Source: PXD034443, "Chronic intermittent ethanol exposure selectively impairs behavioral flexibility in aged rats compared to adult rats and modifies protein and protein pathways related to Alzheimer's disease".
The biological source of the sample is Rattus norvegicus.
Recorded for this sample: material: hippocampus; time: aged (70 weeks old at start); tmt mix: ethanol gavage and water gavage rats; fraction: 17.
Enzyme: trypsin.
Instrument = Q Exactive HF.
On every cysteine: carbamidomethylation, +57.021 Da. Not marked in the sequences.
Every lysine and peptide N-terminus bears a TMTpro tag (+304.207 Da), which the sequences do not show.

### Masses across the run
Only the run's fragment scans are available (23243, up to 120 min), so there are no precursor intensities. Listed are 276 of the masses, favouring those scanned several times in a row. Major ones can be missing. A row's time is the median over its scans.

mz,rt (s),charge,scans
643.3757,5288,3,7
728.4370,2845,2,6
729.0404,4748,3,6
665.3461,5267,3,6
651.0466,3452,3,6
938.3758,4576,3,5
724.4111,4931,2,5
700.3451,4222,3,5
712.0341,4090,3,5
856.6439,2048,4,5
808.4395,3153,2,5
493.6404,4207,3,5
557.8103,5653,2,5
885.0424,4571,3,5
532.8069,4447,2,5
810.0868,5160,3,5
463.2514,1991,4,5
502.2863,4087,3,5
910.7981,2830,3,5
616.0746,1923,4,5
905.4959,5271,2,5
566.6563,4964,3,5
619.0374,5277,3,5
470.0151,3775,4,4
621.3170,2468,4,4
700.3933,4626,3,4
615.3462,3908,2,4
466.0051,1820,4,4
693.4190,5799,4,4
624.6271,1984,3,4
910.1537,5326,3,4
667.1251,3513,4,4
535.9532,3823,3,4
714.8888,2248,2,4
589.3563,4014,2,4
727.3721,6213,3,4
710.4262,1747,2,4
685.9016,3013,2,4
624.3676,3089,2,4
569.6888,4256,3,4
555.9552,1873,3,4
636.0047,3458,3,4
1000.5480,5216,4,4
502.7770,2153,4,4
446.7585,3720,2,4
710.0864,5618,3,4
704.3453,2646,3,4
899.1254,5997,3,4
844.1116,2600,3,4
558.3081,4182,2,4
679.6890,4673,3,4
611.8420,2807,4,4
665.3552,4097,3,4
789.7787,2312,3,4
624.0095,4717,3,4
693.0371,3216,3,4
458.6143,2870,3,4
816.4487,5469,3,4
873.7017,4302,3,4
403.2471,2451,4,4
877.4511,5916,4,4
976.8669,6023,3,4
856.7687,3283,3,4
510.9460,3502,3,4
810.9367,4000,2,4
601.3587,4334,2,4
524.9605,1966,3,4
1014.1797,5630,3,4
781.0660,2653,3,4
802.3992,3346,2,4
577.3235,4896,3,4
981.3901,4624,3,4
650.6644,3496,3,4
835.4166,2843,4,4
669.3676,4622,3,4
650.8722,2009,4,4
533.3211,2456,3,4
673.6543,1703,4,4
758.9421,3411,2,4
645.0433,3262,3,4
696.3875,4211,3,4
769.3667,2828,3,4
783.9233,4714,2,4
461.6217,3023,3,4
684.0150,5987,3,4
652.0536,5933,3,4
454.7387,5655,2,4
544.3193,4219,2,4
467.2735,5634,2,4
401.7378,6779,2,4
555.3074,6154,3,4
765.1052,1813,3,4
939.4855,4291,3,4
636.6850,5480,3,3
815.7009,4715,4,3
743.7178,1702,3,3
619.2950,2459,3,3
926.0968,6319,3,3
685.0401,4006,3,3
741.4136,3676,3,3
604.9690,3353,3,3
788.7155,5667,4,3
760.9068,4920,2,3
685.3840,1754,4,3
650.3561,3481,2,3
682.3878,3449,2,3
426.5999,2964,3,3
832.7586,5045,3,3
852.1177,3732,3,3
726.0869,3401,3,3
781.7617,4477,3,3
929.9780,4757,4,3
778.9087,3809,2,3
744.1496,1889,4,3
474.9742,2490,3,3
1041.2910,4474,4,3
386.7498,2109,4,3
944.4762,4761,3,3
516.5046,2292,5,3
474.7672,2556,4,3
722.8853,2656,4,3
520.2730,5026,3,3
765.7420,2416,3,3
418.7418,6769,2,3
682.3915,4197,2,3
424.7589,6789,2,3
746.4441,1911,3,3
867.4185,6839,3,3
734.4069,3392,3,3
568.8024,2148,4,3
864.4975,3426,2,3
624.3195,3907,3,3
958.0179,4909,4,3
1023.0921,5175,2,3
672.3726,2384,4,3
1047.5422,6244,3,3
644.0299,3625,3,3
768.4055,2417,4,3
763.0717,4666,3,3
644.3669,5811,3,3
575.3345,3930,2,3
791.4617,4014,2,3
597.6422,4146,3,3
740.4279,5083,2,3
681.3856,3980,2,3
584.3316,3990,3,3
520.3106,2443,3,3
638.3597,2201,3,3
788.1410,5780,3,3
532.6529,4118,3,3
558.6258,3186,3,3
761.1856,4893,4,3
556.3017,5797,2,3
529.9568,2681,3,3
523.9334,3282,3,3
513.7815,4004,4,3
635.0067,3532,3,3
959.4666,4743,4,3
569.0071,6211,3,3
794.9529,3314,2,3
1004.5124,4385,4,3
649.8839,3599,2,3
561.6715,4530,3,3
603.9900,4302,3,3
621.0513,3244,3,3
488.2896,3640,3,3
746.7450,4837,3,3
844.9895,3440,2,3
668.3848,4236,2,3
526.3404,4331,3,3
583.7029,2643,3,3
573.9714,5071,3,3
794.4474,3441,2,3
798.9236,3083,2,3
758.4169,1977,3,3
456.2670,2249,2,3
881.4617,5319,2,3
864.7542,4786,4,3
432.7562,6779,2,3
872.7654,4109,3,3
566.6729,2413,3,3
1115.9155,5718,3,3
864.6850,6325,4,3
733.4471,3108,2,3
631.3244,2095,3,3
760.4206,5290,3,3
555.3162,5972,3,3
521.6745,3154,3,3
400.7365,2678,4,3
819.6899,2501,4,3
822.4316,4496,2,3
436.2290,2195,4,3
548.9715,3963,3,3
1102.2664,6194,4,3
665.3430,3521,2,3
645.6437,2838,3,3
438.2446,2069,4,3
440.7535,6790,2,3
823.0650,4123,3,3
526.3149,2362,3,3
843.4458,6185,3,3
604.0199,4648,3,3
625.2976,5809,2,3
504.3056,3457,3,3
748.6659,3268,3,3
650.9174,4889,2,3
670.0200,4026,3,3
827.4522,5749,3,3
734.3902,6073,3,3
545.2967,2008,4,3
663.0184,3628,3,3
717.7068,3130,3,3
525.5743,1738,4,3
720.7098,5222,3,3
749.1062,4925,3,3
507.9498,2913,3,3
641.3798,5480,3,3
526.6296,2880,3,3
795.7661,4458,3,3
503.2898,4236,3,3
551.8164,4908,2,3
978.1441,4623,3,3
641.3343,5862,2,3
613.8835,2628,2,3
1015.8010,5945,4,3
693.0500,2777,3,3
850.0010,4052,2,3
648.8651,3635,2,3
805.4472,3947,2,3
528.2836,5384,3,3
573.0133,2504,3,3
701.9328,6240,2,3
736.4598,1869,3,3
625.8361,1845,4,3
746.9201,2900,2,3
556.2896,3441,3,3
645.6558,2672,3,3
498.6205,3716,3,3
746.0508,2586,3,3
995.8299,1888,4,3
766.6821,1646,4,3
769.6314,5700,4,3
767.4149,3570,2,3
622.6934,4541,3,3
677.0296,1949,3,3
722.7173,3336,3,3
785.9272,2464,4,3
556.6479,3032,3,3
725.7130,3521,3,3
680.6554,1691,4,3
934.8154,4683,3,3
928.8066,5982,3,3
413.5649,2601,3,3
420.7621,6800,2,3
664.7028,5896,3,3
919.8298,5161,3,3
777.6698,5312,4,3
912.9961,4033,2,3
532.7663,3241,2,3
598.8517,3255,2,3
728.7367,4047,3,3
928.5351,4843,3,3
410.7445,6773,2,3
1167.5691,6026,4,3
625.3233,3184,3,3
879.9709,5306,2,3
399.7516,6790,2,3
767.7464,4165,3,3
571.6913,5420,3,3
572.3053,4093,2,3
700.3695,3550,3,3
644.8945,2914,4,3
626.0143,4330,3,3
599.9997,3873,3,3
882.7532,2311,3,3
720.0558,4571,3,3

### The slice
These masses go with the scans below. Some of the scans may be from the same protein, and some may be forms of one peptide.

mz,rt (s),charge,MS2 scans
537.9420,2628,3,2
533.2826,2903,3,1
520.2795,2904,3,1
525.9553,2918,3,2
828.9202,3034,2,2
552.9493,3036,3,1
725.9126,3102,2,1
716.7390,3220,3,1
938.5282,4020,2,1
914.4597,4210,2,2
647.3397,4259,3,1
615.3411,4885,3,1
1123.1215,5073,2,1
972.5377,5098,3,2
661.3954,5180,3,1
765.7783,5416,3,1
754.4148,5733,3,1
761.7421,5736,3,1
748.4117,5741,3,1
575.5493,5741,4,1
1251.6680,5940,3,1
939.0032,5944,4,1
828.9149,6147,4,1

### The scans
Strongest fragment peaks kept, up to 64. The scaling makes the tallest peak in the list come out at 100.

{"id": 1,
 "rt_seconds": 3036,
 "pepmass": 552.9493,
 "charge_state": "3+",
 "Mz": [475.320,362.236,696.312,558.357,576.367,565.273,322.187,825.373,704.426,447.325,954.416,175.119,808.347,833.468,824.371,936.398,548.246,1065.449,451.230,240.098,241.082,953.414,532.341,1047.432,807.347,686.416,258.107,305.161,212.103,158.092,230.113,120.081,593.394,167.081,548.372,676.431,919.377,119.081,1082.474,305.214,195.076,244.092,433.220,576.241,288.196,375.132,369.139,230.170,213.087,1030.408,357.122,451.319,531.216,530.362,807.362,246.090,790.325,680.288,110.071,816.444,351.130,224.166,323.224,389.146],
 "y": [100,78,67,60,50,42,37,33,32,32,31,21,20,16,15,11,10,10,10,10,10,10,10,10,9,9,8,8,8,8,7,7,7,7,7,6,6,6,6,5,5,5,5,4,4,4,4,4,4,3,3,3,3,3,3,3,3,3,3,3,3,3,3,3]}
Peak annotations: 120.081 = F immonium; 158.092 = y1-NH3; 175.119 = y1; 212.103 = internal TQ-H2O; 230.113 = internal TQ; 240.098 = internal QE-H2O; 244.092 = internal NE; 246.090 = internal MN; 258.107 = internal QE; 305.161 = y2-NH3; 305.214 = intact tag; 322.187 = y2; 357.122 = internal MNE-H2O; 362.236 = b1; 375.132 = internal MNE; 389.146 = internal EQM; 433.220 = y3-H2O; 447.325 = a2; 451.230 = y3; 475.320 = b2; 548.246 = y4-NH3; 548.372 = a3; 558.357 = b3-H2O; 565.273 = y4; 576.367 = b3; 676.431 = a4; 686.416 = b4-H2O; 696.312 = y5; 704.426 = b4; 807.347 = y6-NH3; 816.444 = b5-NH3; 824.371 = y6; 833.468 = b5; 953.414 = y7
Top hit: GITQEQMNEFR (0.99)

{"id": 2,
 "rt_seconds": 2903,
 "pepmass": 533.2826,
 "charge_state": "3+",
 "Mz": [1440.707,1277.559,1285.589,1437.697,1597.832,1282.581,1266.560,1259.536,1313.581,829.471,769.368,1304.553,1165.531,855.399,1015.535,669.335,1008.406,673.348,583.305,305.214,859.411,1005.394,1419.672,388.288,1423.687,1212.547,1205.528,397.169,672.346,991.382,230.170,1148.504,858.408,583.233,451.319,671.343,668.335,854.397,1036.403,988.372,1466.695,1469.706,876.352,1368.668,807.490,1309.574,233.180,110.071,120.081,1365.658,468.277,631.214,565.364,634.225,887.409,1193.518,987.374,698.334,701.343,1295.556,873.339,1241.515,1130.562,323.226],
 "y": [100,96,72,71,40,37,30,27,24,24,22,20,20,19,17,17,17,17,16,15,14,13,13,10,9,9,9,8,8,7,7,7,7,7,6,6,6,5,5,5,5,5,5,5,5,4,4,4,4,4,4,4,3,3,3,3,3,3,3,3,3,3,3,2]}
Peak annotations: 305.214 = intact tag; 451.319 = y1; 468.277 = b1; 565.364 = y2; 583.305 = b2; 769.368 = b4; 829.471 = y4; 1015.535 = y6; 1130.562 = y7; 1597.832 = p
Top hit: YDADLENK plus a sodium ion in place of a proton (+21.982 Da), site not determined (0.40)

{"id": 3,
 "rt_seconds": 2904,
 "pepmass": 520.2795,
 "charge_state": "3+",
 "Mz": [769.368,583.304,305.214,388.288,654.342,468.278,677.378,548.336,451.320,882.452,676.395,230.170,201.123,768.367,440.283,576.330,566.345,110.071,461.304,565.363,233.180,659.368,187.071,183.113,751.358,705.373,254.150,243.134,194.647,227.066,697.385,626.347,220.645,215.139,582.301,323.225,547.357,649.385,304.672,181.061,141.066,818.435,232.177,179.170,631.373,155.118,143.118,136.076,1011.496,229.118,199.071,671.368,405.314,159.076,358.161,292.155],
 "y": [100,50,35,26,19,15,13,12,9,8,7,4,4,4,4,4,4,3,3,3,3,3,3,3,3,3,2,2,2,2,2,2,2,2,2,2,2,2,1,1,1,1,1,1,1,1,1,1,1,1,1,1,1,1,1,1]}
Peak annotations: 136.076 = Y immonium; 159.076 = internal DA-CO; 187.071 = internal DA; 199.071 = internal EN(-17.03)-CO; 201.123 = internal DL-CO; 215.139 = internal LE-CO; 227.066 = internal EN(-17.03); 229.118 = internal DL; 243.134 = internal LE; 305.214 = intact tag; 358.161 = internal DLE; 440.283 = a1; 451.320 = y1; 468.278 = b1; 548.336 = y2; 583.304 = b2; 626.347 = a3; 654.342 = b3; 659.368 = y3-H2O; 677.378 = y3; 751.358 = b4-H2O; 769.368 = b4; 882.452 = b5; 1011.496 = b6
Top hit: YDADLEN(-17.03)K (0.70)

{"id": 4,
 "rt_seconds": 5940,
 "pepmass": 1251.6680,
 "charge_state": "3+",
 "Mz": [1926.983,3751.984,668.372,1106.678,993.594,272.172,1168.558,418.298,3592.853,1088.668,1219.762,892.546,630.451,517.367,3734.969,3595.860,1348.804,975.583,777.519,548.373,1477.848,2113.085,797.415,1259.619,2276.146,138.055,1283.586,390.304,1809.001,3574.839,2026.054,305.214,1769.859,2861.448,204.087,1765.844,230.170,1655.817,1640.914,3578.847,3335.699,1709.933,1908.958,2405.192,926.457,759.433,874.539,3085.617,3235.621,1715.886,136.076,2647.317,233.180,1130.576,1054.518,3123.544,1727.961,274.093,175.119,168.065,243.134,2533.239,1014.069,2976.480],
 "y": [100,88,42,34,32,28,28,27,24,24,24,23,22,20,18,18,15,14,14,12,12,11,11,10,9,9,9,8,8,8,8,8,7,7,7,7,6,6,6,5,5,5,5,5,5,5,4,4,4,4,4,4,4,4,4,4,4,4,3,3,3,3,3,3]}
Peak annotations: 136.076 = Y immonium; 175.119 = y1; 243.134 = internal LE; 272.172 = y2; 305.214 = intact tag; 390.304 = a1; 418.298 = b1; 517.367 = b2; 630.451 = b3; 668.372 = y6; 759.433 = internal PNKD; 777.519 = b4; 797.415 = y7; 874.539 = b5-H2O; 892.546 = b5; 926.457 = y8; 975.583 = b6-H2O; 993.594 = b6; 1054.518 = y9; 1088.668 = b7-H2O; 1106.678 = b7; 1168.558 = y10; 1219.762 = b8; 1283.586 = y11; 1348.804 = b9; 1477.848 = b10; 1640.914 = b11; 1709.933 = b12-H2O; 1715.886 = y12; 1809.001 = b13-H2O; 1908.958 = y14-H2O; 1926.983 = y14; 2026.054 = y15; 2113.085 = y16; 2276.146 = y17; 2405.192 = y18; 2647.317 = y20; 2861.448 = y22; 2976.480 = y23; 3085.617 = b21; 3123.544 = y24; 3335.699 = y26; 3578.847 = b26
Top hit: IVLFDTLLEEYSVPNKDNQEEPGLEPR (0.99)

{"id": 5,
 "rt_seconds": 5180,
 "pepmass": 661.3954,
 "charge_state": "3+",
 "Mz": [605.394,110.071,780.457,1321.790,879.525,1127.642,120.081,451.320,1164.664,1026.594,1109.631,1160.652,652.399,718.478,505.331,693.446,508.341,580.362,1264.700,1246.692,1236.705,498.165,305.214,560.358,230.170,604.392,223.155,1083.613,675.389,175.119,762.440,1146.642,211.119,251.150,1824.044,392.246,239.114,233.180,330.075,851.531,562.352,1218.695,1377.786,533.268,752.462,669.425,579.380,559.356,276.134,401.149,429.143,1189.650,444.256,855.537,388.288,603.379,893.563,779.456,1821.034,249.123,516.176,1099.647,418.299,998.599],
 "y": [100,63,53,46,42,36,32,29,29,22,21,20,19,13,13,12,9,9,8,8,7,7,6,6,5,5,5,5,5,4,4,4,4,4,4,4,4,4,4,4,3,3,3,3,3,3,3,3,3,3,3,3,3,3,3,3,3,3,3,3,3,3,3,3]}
Peak annotations: 110.071 = H immonium; 120.081 = F immonium; 211.119 = internal TH-CO; 223.155 = internal HL-CO; 239.114 = internal TH; 249.123 = internal FT; 251.150 = internal HL; 276.134 = internal FQ; 305.214 = intact tag; 392.246 = b1; 451.320 = y1; 505.331 = b2; 508.341 = y2; 605.394 = y3; 652.399 = b3; 718.478 = y4; 752.462 = a4; 762.440 = b4-H2O; 780.457 = b4; 851.531 = a5; 855.537 = y5; 879.525 = b5; 998.599 = a6; 1026.594 = b6; 1099.647 = a7; 1109.631 = b7-H2O; 1127.642 = b7; 1236.705 = a8; 1246.692 = b8-H2O; 1264.700 = b8; 1377.786 = b9
Top hit: SIFQVFTHLPGK (0.99)

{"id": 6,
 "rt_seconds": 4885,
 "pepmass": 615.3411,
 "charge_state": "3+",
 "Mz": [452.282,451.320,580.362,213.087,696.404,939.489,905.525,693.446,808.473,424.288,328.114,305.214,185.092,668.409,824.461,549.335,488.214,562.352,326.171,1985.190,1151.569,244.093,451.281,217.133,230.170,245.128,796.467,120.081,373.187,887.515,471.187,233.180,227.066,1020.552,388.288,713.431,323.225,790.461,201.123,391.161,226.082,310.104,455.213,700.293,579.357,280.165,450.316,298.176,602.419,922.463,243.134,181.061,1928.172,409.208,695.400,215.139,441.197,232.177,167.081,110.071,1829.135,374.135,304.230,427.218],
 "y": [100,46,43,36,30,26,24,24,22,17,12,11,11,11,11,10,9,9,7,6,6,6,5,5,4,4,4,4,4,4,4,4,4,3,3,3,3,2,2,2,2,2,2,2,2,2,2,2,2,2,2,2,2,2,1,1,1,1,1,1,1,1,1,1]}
Peak annotations: 120.081 = F immonium; 185.092 = internal DP-CO; 213.087 = internal DP; 215.139 = internal LE-CO; 217.133 = internal PF-CO; 243.134 = internal LE; 244.093 = internal QD; 245.128 = internal PF; 305.214 = intact tag; 326.171 = internal PDL; 328.114 = internal DPD; 373.187 = internal PFQ; 391.161 = internal FQD; 424.288 = a1; 441.197 = internal DPDL; 451.320 = y1; 452.282 = b1; 455.213 = internal PDLE; 488.214 = internal PFQD; 549.335 = b2; 562.352 = y2-H2O; 580.362 = y2; 668.409 = a3; 693.446 = y3; 696.404 = b3; 700.293 = internal PFQDPD; 790.461 = y4-H2O; 796.467 = a4; 808.473 = y4; 824.461 = b4; 887.515 = y5-H2O; 905.525 = y5; 922.463 = b5-NH3; 939.489 = b5; 1020.552 = y6; 1151.569 = b7
Top hit: FPFQDPDLEK (0.99)

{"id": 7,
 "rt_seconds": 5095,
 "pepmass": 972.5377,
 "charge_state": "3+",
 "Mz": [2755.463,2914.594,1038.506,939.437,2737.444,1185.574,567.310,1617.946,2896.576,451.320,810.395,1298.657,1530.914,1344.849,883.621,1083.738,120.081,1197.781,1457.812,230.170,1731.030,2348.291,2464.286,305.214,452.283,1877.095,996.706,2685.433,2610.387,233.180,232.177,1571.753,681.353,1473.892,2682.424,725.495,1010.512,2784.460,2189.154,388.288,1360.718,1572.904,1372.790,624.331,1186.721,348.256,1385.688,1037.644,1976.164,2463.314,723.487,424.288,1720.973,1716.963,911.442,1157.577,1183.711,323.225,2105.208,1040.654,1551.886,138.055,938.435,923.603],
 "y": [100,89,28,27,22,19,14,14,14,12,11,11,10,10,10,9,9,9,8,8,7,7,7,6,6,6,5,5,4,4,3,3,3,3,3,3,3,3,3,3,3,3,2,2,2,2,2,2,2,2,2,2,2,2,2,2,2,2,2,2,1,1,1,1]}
Peak annotations: 120.081 = F immonium; 305.214 = intact tag; 424.288 = a1; 451.320 = y1; 452.283 = b1; 567.310 = b2; 624.331 = b3; 681.353 = b4; 810.395 = b5; 883.621 = y2; 911.442 = a6; 939.437 = b6; 996.706 = y3; 1010.512 = a7; 1038.506 = b7; 1083.738 = y4; 1157.577 = a8; 1185.574 = b8; 1197.781 = y5; 1298.657 = b9; 1344.849 = y6; 1385.688 = b10; 1473.892 = y7; 1530.914 = y8; 1571.753 = b12; 1617.946 = y9; 1731.030 = y10
Top hit: FDGGEEVFLSGEFNSLKK (0.99)

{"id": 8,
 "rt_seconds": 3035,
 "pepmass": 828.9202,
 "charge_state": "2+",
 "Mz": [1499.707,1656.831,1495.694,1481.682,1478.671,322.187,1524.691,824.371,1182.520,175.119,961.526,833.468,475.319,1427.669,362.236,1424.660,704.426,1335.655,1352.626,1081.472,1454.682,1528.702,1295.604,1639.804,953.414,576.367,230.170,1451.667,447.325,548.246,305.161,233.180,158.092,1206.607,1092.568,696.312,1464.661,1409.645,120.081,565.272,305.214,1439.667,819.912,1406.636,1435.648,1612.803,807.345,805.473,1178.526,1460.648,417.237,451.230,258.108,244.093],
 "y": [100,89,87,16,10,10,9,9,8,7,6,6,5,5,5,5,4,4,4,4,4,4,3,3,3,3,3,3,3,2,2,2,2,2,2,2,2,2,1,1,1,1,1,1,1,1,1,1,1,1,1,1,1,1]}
The same neutral mass as scan 1, in a different charge state and at about the same time. The peaks in common include scan 1's b5, y1, y2, y3, y4, y5, y6 and y7.
Peak annotations: 120.081 = F immonium; 158.092 = y1-NH3; 175.119 = y1; 305.161 = y2-NH3; 305.214 = intact tag; 322.187 = y2; 362.236 = b1; 447.325 = a2; 451.230 = y3; 475.319 = b2; 548.246 = y4-NH3; 565.272 = y4; 576.367 = b3; 696.312 = y5; 704.426 = b4; 805.473 = a5; 807.345 = y6-NH3; 819.912 = p-H2O++; 824.371 = y6; 833.468 = b5; 953.414 = y7; 961.526 = b6; 1081.472 = y8; 1092.568 = b7; 1182.520 = y9; 1206.607 = b8; 1295.604 = y10; 1335.655 = b9; 1656.831 = p
Top hit: GITQEQMNEFR (0.99)

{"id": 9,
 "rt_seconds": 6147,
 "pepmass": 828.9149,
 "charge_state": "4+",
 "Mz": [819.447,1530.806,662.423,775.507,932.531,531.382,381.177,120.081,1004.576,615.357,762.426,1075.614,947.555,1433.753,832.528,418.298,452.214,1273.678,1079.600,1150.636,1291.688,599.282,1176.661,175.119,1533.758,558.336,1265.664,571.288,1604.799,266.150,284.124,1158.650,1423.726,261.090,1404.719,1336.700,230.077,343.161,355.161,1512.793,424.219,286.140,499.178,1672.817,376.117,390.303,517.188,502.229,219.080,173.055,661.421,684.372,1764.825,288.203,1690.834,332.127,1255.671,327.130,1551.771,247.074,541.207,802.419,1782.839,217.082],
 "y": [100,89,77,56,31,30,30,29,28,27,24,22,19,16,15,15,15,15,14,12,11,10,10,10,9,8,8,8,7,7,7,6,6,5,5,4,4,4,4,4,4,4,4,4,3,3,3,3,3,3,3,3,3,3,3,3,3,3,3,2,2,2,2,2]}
Peak annotations: 120.081 = F immonium; 173.055 = internal GD; 175.119 = y1; 217.082 = internal TD; 219.080 = internal DM-CO; 230.077 = internal GDG; 247.074 = internal DM; 261.090 = internal ME; 266.150 = internal PPA; 284.124 = internal PAD; 286.140 = internal IGD; 288.203 = y2; 332.127 = internal MEA; 343.161 = internal IGDG; 355.161 = internal PADA; 376.117 = internal DME; 381.177 = internal PPAD; 390.303 = a1; 418.298 = b1; 452.214 = internal PPADA; 502.229 = internal PADAF; 531.382 = b2; 558.336 = y5; 599.282 = internal PPADAF; 615.357 = y6; 662.423 = b3; 762.426 = y7; 775.507 = b4; 802.419 = y8-NH3; 819.447 = y8; 832.528 = b5; 932.531 = y9; 947.555 = b6; 1004.576 = b7; 1075.614 = b8; 1079.600 = y10; 1150.636 = y11; 1158.650 = b9-H2O; 1176.661 = b9; 1265.664 = y12; 1273.678 = b10-H2O; 1291.688 = b10; 1336.700 = y13; 1404.719 = b11-H2O; 1433.753 = y14; 1512.793 = y15-H2O; 1530.806 = y15; 1533.758 = b12-H2O; 1551.771 = b12; 1604.799 = b13-H2O; 1672.817 = y16-H2O; 1690.834 = y16; 1764.825 = b14-H2O; 1782.839 = b14
Top hit: IIMIGDGATDMEACPPADAFIGFGGNVIR (0.99)

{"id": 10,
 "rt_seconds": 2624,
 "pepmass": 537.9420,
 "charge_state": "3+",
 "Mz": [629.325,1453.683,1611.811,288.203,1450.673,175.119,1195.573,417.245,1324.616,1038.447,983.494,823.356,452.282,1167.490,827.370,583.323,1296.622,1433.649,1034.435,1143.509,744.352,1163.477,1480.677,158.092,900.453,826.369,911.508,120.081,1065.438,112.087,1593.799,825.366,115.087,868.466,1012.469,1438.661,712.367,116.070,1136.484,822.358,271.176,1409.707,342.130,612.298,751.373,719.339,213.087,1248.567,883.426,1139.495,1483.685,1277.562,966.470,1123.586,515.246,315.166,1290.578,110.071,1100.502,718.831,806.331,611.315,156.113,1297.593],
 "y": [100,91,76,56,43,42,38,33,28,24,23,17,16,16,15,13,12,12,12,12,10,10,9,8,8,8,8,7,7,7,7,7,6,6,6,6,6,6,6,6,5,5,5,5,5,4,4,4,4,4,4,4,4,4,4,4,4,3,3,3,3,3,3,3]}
Peak annotations: 112.087 = R-NH3 immonium; 120.081 = F immonium; 158.092 = y1-NH3; 175.119 = y1; 213.087 = internal DP; 271.176 = y2-NH3; 288.203 = y2; 315.166 = y5++; 342.130 = internal PDE; 417.245 = y3; 452.282 = b1; 583.323 = b2; 611.315 = y5-H2O; 612.298 = y5-NH3; 629.325 = y5; 712.367 = b3; 744.352 = y6; 868.466 = b4; 883.426 = y7-NH3; 900.453 = y7; 966.470 = b5-NH3; 983.494 = b5; 1012.469 = y8-NH3; 1143.509 = y9-NH3; 1195.573 = b7; 1296.622 = a8; 1324.616 = b8; 1611.811 = p
Top hit: FMERDPDELR (0.99)

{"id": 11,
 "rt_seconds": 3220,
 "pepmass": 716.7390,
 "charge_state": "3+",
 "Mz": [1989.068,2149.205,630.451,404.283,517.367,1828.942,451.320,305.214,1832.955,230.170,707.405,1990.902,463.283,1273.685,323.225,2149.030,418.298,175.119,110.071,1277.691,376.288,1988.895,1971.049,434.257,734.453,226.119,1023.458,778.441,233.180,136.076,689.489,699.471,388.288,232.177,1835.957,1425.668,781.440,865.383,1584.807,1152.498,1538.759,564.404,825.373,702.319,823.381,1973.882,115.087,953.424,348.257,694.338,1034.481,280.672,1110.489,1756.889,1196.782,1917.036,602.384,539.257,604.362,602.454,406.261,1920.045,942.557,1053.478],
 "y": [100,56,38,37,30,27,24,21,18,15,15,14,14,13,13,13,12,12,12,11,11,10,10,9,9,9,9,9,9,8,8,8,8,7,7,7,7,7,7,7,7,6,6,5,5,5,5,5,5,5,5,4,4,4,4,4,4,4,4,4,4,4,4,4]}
Peak annotations: 305.214 = intact tag; 406.261 = a1; 434.257 = b1; 451.320 = y1; 564.404 = y2; 694.338 = b3; 823.381 = b4; 1023.458 = b6; 1152.498 = b7; 1196.782 = y5; 1584.807 = b8
Top hit: EMEEEAEKLK (0.90)

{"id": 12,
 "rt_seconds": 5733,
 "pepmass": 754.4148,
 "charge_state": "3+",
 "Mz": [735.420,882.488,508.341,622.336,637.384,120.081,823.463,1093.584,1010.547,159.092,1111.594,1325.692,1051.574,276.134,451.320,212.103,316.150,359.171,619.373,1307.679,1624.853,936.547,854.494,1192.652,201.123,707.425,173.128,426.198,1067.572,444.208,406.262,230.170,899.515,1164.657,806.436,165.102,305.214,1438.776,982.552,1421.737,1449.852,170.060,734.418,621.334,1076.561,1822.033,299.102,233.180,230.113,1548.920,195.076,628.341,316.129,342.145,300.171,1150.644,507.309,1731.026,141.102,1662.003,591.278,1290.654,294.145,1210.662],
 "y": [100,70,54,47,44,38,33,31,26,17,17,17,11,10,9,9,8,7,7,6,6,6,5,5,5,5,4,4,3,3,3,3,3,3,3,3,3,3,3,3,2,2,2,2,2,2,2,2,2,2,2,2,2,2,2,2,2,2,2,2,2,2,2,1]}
Peak annotations: 120.081 = F immonium; 159.092 = W immonium; 173.128 = internal TV-CO; 201.123 = internal TV; 212.103 = internal QT-H2O; 230.113 = internal QT; 276.134 = internal FQ; 300.171 = internal LW; 305.214 = intact tag; 316.129 = internal WE; 316.150 = internal TVD; 406.262 = b1; 444.208 = internal QTVD; 451.320 = y1; 507.309 = b2; 508.341 = y2; 619.373 = y3-H2O; 622.336 = b3; 637.384 = y3; 707.425 = a4; 735.420 = b4; 806.436 = y4-NH3; 823.463 = y4; 854.494 = a5; 882.488 = b5; 936.547 = y5; 982.552 = a6; 1010.547 = b6; 1051.574 = y6; 1093.584 = b7-H2O; 1111.594 = b7; 1150.644 = y7; 1192.652 = b8-H2O; 1210.662 = b8; 1307.679 = b9-H2O; 1325.692 = b9; 1421.737 = b10-NH3; 1438.776 = b10; 1624.853 = b11
Top hit: TTDIFQTVDLWEGK (0.99)

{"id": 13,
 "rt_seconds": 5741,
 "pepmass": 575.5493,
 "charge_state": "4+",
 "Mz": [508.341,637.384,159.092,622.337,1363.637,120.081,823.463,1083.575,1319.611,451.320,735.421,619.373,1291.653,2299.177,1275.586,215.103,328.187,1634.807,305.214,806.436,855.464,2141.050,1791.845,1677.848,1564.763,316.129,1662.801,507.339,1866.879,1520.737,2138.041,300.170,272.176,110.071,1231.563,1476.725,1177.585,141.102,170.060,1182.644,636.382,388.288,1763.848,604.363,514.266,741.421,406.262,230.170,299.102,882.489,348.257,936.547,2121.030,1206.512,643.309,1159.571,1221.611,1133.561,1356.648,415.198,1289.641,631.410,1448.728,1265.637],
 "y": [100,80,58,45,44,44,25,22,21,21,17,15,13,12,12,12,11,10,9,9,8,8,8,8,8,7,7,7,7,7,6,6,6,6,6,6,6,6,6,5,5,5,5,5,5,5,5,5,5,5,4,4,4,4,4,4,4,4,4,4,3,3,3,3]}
Relative to scan 12, this peptide measures about 37.95 Da heavier. The peaks in common include scan 12's b3, b4, b5, y1, y2, y3, y4 and y5. Moved by the same mass: that scan's b9 to 1363.637, b10 to 1476.725, b11 to 1662.801.
Peak annotations: 120.081 = F immonium; 159.092 = W immonium; 272.176 = internal LW-CO; 300.170 = internal LW; 305.214 = intact tag; 316.129 = internal WE; 406.262 = b1; 451.320 = y1; 508.341 = y2; 619.373 = y3-H2O; 622.337 = b3; 637.384 = y3; 735.421 = b4; 806.436 = y4-NH3; 823.463 = y4; 882.489 = b5; 936.547 = y5; 1289.641 = y8; 1363.637 = b9; 1448.728 = a10; 1476.725 = b10; 1564.763 = y10; 1634.807 = a11; 1662.801 = b11; 1677.848 = y11; 1763.848 = a12; 1791.845 = b12; 2299.177 = p
Top hit: TTDIFQTVDLWEGK with a calcium ion in place of two protons (+37.947 Da); the site is not settled (0.90)

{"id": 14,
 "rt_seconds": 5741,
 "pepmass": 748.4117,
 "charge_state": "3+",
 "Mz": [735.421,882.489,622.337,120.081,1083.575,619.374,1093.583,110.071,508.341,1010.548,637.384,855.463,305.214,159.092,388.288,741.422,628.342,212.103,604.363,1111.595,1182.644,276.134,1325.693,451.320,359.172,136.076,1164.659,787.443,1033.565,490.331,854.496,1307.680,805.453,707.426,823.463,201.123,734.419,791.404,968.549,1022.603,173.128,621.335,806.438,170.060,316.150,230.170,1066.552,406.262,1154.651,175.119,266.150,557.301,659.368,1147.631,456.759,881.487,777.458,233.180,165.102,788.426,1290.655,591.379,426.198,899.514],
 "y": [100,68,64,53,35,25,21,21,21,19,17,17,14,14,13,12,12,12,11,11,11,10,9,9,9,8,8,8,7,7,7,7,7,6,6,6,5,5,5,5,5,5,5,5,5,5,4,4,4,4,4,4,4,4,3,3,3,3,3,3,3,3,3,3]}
Peak annotations: no ion series assigned
Top hit: no peptide assigned

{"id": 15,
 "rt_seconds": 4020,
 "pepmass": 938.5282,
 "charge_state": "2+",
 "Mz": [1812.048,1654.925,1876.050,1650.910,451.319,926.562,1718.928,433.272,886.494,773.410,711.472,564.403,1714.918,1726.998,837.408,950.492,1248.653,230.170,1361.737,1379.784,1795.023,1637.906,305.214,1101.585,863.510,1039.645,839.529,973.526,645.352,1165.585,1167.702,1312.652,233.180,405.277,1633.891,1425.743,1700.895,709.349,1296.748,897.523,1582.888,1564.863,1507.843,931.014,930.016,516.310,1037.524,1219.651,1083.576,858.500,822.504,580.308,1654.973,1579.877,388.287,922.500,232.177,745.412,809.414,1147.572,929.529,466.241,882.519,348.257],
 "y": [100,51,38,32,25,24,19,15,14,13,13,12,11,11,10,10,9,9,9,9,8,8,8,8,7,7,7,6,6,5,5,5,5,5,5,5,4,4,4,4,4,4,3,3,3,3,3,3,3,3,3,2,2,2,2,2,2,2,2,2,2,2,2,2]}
Peak annotations: 305.214 = intact tag; 405.277 = a1; 433.272 = b1; 451.319 = y1; 516.310 = b2-CH4SO; 564.403 = y2; 580.308 = b2; 645.352 = b3-CH4SO; 709.349 = b3; 711.472 = y3; 773.410 = b4-CH4SO; 809.414 = a4; 822.504 = y4-NH3; 837.408 = b4; 839.529 = y4; 886.494 = b5-CH4SO; 922.500 = a5; 926.562 = y5; 929.529 = p-H2O++; 930.016 = p-NH3++; 950.492 = b5; 973.526 = b6-CH4SO; 1037.524 = b6; 1039.645 = y6; 1101.585 = b7-CH4SO; 1147.572 = b7-H2O; 1165.585 = b7; 1167.702 = y7; 1248.653 = b8-CH4SO; 1296.748 = y8; 1312.652 = b8; 1361.737 = b9-CH4SO; 1379.784 = y9-CH4SO; 1425.743 = b9; 1876.050 = p
Top hit: QM(+15.99)EQISQFLK (0.99)

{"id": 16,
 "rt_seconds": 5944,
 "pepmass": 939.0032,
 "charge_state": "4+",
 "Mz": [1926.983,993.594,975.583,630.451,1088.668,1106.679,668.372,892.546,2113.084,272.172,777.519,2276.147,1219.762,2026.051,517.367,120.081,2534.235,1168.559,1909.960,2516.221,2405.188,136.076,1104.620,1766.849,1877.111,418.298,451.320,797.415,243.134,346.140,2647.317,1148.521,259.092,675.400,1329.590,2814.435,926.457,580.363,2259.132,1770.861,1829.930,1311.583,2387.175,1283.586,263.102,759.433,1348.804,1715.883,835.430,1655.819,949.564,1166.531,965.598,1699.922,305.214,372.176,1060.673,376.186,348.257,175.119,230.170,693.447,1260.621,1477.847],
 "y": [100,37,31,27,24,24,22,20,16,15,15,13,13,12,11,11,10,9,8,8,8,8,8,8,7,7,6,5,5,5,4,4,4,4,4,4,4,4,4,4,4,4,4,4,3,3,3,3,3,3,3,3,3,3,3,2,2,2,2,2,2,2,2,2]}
The same neutral mass as scan 4, in a different charge state and at about the same time. Recurring here: that scan's y11, y12, y14, y15, y16, y17, y18 and y20.
Peak annotations: 120.081 = F immonium; 136.076 = Y immonium; 175.119 = y1; 243.134 = internal LE; 259.092 = internal EE; 263.102 = internal FD; 272.172 = y2; 305.214 = intact tag; 372.176 = internal LEE; 376.186 = internal LFD; 418.298 = b1; 517.367 = b2; 630.451 = b3; 668.372 = y6; 759.433 = internal PNKD; 777.519 = b4; 797.415 = y7; 892.546 = b5; 926.457 = y8; 965.598 = a6; 975.583 = b6-H2O; 993.594 = b6; 1088.668 = b7-H2O; 1106.679 = b7; 1168.559 = y10; 1219.762 = b8; 1283.586 = y11; 1348.804 = b9; 1477.847 = b10; 1715.883 = y12; 1829.930 = y13; 1909.960 = y14-NH3; 1926.983 = y14; 2026.051 = y15; 2113.084 = y16; 2259.132 = y17-NH3; 2276.147 = y17; 2387.175 = y18-H2O; 2405.188 = y18; 2516.221 = y19-H2O; 2534.235 = y19; 2647.317 = y20
Top hit: IVLFDTLLEEYSVPNKDNQEEPGLEPR (0.99)

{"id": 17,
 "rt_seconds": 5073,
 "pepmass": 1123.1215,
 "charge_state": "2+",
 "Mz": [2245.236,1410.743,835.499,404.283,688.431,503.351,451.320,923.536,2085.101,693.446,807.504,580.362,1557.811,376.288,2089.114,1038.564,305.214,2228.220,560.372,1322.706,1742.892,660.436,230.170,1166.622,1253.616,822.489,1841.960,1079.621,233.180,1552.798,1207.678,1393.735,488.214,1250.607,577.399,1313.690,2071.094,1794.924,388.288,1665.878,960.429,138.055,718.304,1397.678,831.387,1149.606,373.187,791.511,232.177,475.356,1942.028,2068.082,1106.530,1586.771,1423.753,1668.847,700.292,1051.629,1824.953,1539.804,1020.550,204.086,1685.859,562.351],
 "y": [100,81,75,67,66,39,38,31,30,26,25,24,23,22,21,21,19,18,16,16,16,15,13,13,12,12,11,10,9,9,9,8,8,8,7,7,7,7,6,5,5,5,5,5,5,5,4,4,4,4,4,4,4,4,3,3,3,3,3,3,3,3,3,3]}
Peak annotations: 305.214 = intact tag; 373.187 = internal QFP; 376.288 = a1; 404.283 = b1; 451.320 = y1; 475.356 = a2; 488.214 = internal PFQD; 503.351 = b2; 560.372 = b3; 562.351 = y2-H2O; 580.362 = y2; 660.436 = a4; 688.431 = b4; 693.446 = y3; 718.304 = internal PFQDTE; 807.504 = a5; 822.489 = y4; 835.499 = b5; 923.536 = y5; 1020.550 = y6-H2O; 1038.564 = y6; 1051.629 = a7; 1079.621 = b7; 1166.622 = y7; 1207.678 = b8; 1313.690 = y8; 1322.706 = b9; 1410.743 = y9; 1423.753 = b10; 1539.804 = y10-H2O; 1552.798 = b11; 1557.811 = y10; 1665.878 = b12; 1668.847 = y11-NH3; 1685.859 = y11; 1742.892 = y12; 1794.924 = b13; 1841.960 = y13; 2245.236 = p
Top hit: VVGQFPFQDTELEK (0.99)

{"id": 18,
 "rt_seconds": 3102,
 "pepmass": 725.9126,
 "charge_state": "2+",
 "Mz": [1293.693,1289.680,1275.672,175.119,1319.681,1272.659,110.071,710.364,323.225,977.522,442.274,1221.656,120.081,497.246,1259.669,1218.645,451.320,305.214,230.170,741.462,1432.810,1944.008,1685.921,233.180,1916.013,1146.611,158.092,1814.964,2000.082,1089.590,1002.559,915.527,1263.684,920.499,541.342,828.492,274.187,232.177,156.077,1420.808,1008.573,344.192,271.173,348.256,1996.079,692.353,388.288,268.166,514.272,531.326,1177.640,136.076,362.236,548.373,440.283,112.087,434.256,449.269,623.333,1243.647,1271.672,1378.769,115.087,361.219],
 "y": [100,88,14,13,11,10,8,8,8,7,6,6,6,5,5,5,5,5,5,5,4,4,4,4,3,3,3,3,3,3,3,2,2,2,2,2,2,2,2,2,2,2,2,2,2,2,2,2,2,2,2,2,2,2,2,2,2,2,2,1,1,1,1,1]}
Peak annotations: 112.087 = R-NH3 immonium; 158.092 = y1-NH3; 175.119 = y1; 274.187 = y2; 305.214 = intact tag; 344.192 = y3-NH3; 361.219 = y3; 362.236 = b1; 449.269 = b2; 531.326 = y5; 623.333 = b4; 692.353 = b5-H2O; 710.364 = b5; 741.462 = y7; 828.492 = y8; 915.527 = y9; 920.499 = b7; 977.522 = b8; 1002.559 = y10; 1089.590 = y11; 1177.640 = b10
Top hit: GSSSSPLGISVR (0.99)

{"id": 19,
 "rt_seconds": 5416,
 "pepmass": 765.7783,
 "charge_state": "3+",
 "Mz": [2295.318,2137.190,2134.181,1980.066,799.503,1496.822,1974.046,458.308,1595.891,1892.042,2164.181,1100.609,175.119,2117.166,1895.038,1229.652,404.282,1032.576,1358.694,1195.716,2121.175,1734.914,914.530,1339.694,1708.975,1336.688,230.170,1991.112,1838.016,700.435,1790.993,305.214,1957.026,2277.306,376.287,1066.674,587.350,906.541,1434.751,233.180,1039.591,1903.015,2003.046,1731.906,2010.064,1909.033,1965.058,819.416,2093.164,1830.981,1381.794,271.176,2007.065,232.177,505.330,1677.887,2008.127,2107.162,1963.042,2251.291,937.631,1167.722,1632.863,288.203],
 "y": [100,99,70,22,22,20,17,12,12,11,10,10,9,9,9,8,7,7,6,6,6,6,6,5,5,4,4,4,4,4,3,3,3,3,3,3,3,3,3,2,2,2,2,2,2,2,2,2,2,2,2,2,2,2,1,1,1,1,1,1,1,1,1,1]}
Peak annotations: 175.119 = y1; 271.176 = y2-NH3; 288.203 = y2; 305.214 = intact tag; 376.287 = a1; 404.282 = b1; 458.308 = y4; 505.330 = b2; 587.350 = y5; 700.435 = y6; 799.503 = y7; 914.530 = y8; 937.631 = b3; 1066.674 = b4; 1100.609 = y9; 1167.722 = a5; 1195.716 = b5; 1229.652 = y10; 1358.694 = y11; 1381.794 = b6; 1496.822 = b7; 1595.891 = b8; 1708.975 = b9; 1790.993 = y12; 1838.016 = b10; 1892.042 = y13; 1895.038 = b11; 1991.112 = b12-NH3; 2008.127 = b12; 2295.318 = p
Top hit: VTKEEWDVIEGLIR (0.99)

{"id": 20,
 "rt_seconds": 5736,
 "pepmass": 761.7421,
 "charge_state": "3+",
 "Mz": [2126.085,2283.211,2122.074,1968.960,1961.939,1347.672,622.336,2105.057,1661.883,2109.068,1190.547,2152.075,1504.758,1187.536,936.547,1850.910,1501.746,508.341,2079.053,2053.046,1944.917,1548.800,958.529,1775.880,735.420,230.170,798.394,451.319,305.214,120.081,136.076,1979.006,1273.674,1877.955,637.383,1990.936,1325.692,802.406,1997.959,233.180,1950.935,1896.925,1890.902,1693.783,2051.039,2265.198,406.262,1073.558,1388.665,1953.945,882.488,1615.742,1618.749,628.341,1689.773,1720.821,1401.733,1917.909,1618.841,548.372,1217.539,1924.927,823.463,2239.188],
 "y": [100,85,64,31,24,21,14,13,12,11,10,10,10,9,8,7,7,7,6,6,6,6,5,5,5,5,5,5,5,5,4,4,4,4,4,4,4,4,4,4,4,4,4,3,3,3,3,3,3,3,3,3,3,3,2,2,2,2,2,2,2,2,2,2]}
Compared with scan 12, this peptide measures about 21.98 Da heavier. Shared peaks include that scan's b3, b4, b5, y1, y2, y3, y4 and y5. Moved by the same mass: that scan's b9 to 1347.672, y6 to 1073.558.
Peak annotations: 120.081 = F immonium; 305.214 = intact tag; 406.262 = b1; 451.319 = y1; 508.341 = y2; 622.336 = b3; 637.383 = y3; 735.420 = b4; 823.463 = y4; 882.488 = b5; 936.547 = y5; 1073.558 = y6; 1273.674 = y8; 1347.672 = b9; 1401.733 = y9; 1548.800 = y10; 1661.883 = y11; 1775.880 = b12; 1877.955 = y13; 2283.211 = p
Top hit: TTDIFQTVDLWEGK + a sodium ion in place of a proton (+21.982 Da) (site open) (0.90)

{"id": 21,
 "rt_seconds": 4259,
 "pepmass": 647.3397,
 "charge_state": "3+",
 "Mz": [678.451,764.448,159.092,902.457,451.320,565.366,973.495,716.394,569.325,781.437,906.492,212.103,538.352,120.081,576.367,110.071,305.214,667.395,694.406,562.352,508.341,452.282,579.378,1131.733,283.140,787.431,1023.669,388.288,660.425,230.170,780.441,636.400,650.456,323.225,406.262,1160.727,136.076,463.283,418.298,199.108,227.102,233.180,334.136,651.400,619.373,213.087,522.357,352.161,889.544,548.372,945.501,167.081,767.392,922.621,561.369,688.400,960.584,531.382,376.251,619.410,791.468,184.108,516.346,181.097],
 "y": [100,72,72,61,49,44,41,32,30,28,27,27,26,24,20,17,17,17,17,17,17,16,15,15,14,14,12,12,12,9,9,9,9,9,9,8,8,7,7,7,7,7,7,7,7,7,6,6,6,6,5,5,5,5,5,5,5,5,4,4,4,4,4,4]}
Peak annotations: 120.081 = F immonium; 136.076 = Y immonium; 159.092 = W immonium; 305.214 = intact tag; 406.262 = b1; 451.320 = y1; 561.369 = y2-H2O; 562.352 = y2-NH3; 569.325 = b2; 579.378 = y2; 688.400 = a3; 694.406 = y3; 716.394 = b3; 781.437 = y4; 787.431 = b4; 902.457 = b5; 945.501 = a6; 973.495 = b6
Top hit: TYFADAWSDQK (0.99)

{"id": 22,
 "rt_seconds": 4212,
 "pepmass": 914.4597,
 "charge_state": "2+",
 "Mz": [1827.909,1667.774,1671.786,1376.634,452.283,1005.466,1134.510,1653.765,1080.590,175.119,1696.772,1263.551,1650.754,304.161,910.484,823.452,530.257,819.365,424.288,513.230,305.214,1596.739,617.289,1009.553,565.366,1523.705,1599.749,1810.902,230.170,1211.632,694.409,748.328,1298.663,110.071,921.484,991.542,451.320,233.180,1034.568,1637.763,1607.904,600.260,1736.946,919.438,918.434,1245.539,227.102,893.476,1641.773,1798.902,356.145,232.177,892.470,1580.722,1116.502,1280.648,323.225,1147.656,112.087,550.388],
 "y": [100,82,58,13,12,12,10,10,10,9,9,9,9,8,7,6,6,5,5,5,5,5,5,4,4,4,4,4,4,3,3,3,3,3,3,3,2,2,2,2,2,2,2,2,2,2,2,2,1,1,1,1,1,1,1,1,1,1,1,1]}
Peak annotations: 112.087 = R-NH3 immonium; 175.119 = y1; 304.161 = y2; 305.214 = intact tag; 356.145 = internal PEE; 424.288 = a1; 452.283 = b1; 513.230 = y4-NH3; 530.257 = y4; 565.366 = b2; 600.260 = y5-NH3; 617.289 = y5; 694.409 = b3; 748.328 = y6; 819.365 = y7; 823.452 = b4; 892.470 = b5-H2O; 910.484 = b5; 918.434 = y8; 919.438 = y8 isotope; 991.542 = b6-H2O; 1005.466 = y9; 1009.553 = b6; 1080.590 = b7; 1116.502 = y10-H2O; 1134.510 = y10; 1211.632 = b8; 1245.539 = y11-H2O; 1263.551 = y11; 1280.648 = b9-H2O; 1298.663 = b9; 1376.634 = y12; 1827.909 = p
Top hit: FLEESVAMSPEER (0.99)

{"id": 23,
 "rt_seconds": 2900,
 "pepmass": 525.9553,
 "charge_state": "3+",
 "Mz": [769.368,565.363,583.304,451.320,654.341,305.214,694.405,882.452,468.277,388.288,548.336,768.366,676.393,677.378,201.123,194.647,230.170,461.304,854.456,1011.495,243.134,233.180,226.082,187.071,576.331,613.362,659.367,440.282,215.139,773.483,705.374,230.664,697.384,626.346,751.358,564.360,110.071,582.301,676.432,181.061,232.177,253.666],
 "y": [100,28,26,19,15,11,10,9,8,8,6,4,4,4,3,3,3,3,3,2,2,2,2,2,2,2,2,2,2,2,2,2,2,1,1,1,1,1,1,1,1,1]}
Peak annotations: 187.071 = internal DA; 215.139 = internal LE-CO; 243.134 = internal LE; 305.214 = intact tag; 440.282 = a1; 451.320 = y1; 468.277 = b1; 548.336 = y2-NH3; 565.363 = y2; 583.304 = b2; 626.346 = a3; 654.341 = b3; 676.393 = y3-H2O; 677.378 = y3-NH3; 694.405 = y3; 751.358 = b4-H2O; 769.368 = b4; 854.456 = a5; 882.452 = b5; 1011.495 = b6
Top hit: YDADLENK (0.99)

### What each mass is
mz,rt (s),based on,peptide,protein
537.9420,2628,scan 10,FMERDPDELR,Uchl3
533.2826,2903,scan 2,"YDADLENK and a sodium ion in place of a proton (+21.982 Da), position not fixed by the fragments (only a guess)","Tagln3, if the peptide is right"
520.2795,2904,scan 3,YDADLEN(-17.03)K (uncertain),"Tagln3, if the peptide is right"
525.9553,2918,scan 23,YDADLENK,Tagln3
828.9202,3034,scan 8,GITQEQMNEFR,Actn2
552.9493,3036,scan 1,GITQEQMNEFR,Actn2
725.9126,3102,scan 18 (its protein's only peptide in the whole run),GSSSSPLGISVR,Cbln4 (rests on one peptide)
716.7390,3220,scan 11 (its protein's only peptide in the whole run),EMEEEAEKLK,Pabpn1 (rests on one peptide)
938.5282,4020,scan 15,QM(+15.99)EQISQFLK,Tagln3
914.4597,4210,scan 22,FLEESVAMSPEER,Uchl3
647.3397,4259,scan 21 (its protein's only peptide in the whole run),TYFADAWSDQK,Dbh (rests on one peptide)
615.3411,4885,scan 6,FPFQDPDLEK,Exoc6
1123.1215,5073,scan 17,VVGQFPFQDTELEK,a variant or close relative of Exoc6
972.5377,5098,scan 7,FDGGEEVFLSGEFNSLKK,Decr1
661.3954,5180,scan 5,SIFQVFTHLPGK,Exoc6
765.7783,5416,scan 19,VTKEEWDVIEGLIR,Decr1
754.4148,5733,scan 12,TTDIFQTVDLWEGK,Tagln3 (or a close relative)
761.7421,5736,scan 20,TTDIFQTVDLWEGK with a sodium ion in place of a proton (+21.982 Da) (unlocalised),Tagln3 (or a close relative)
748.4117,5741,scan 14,not assigned,-
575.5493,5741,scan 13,TTDIFQTVDLWEGK with a calcium ion in place of two protons (+37.947 Da) (unlocalised),Tagln3 (or a close relative)
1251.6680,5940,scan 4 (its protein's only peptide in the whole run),IVLFDTLLEEYSVPNKDNQEEPGLEPR,Zmpste24 (rests on one peptide)
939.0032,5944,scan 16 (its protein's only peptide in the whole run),IVLFDTLLEEYSVPNKDNQEEPGLEPR,Zmpste24 (rests on one peptide)
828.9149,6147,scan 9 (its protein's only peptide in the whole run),IIMIGDGATDMEACPPADAFIGFGGNVIR,Psph (rests on one peptide)

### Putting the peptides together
- Scans 5, 6 and 17: 3 peptides of Exocyst complex component 6 (Exoc6, O54923) or of its close relatives.
- Scans 7 and 19: 2 peptides of 2,4-dienoyl-CoA reductase [(3E)-enoyl-CoA-producing], mitochondrial (Decr1, Q64591). These scans cover residues 299-330 of its 335 residues.
- Scans 10 and 22: 2 peptides of Ubiquitin carboxyl-terminal hydrolase isozyme L3 (Uchl3, Q91Y78). These scans cover residues 122-134 and 212-221 of its 230 residues.
- Scans 12, 13, 15, 20 and 23: 3 peptides of Transgelin-3 (Tagln3, P37805). These scans cover residues 22-29, 89-98 and 107-120 of its 199 residues. 1 of the peptides could also come from a close relative. Scans 2 and 3 may belong here too.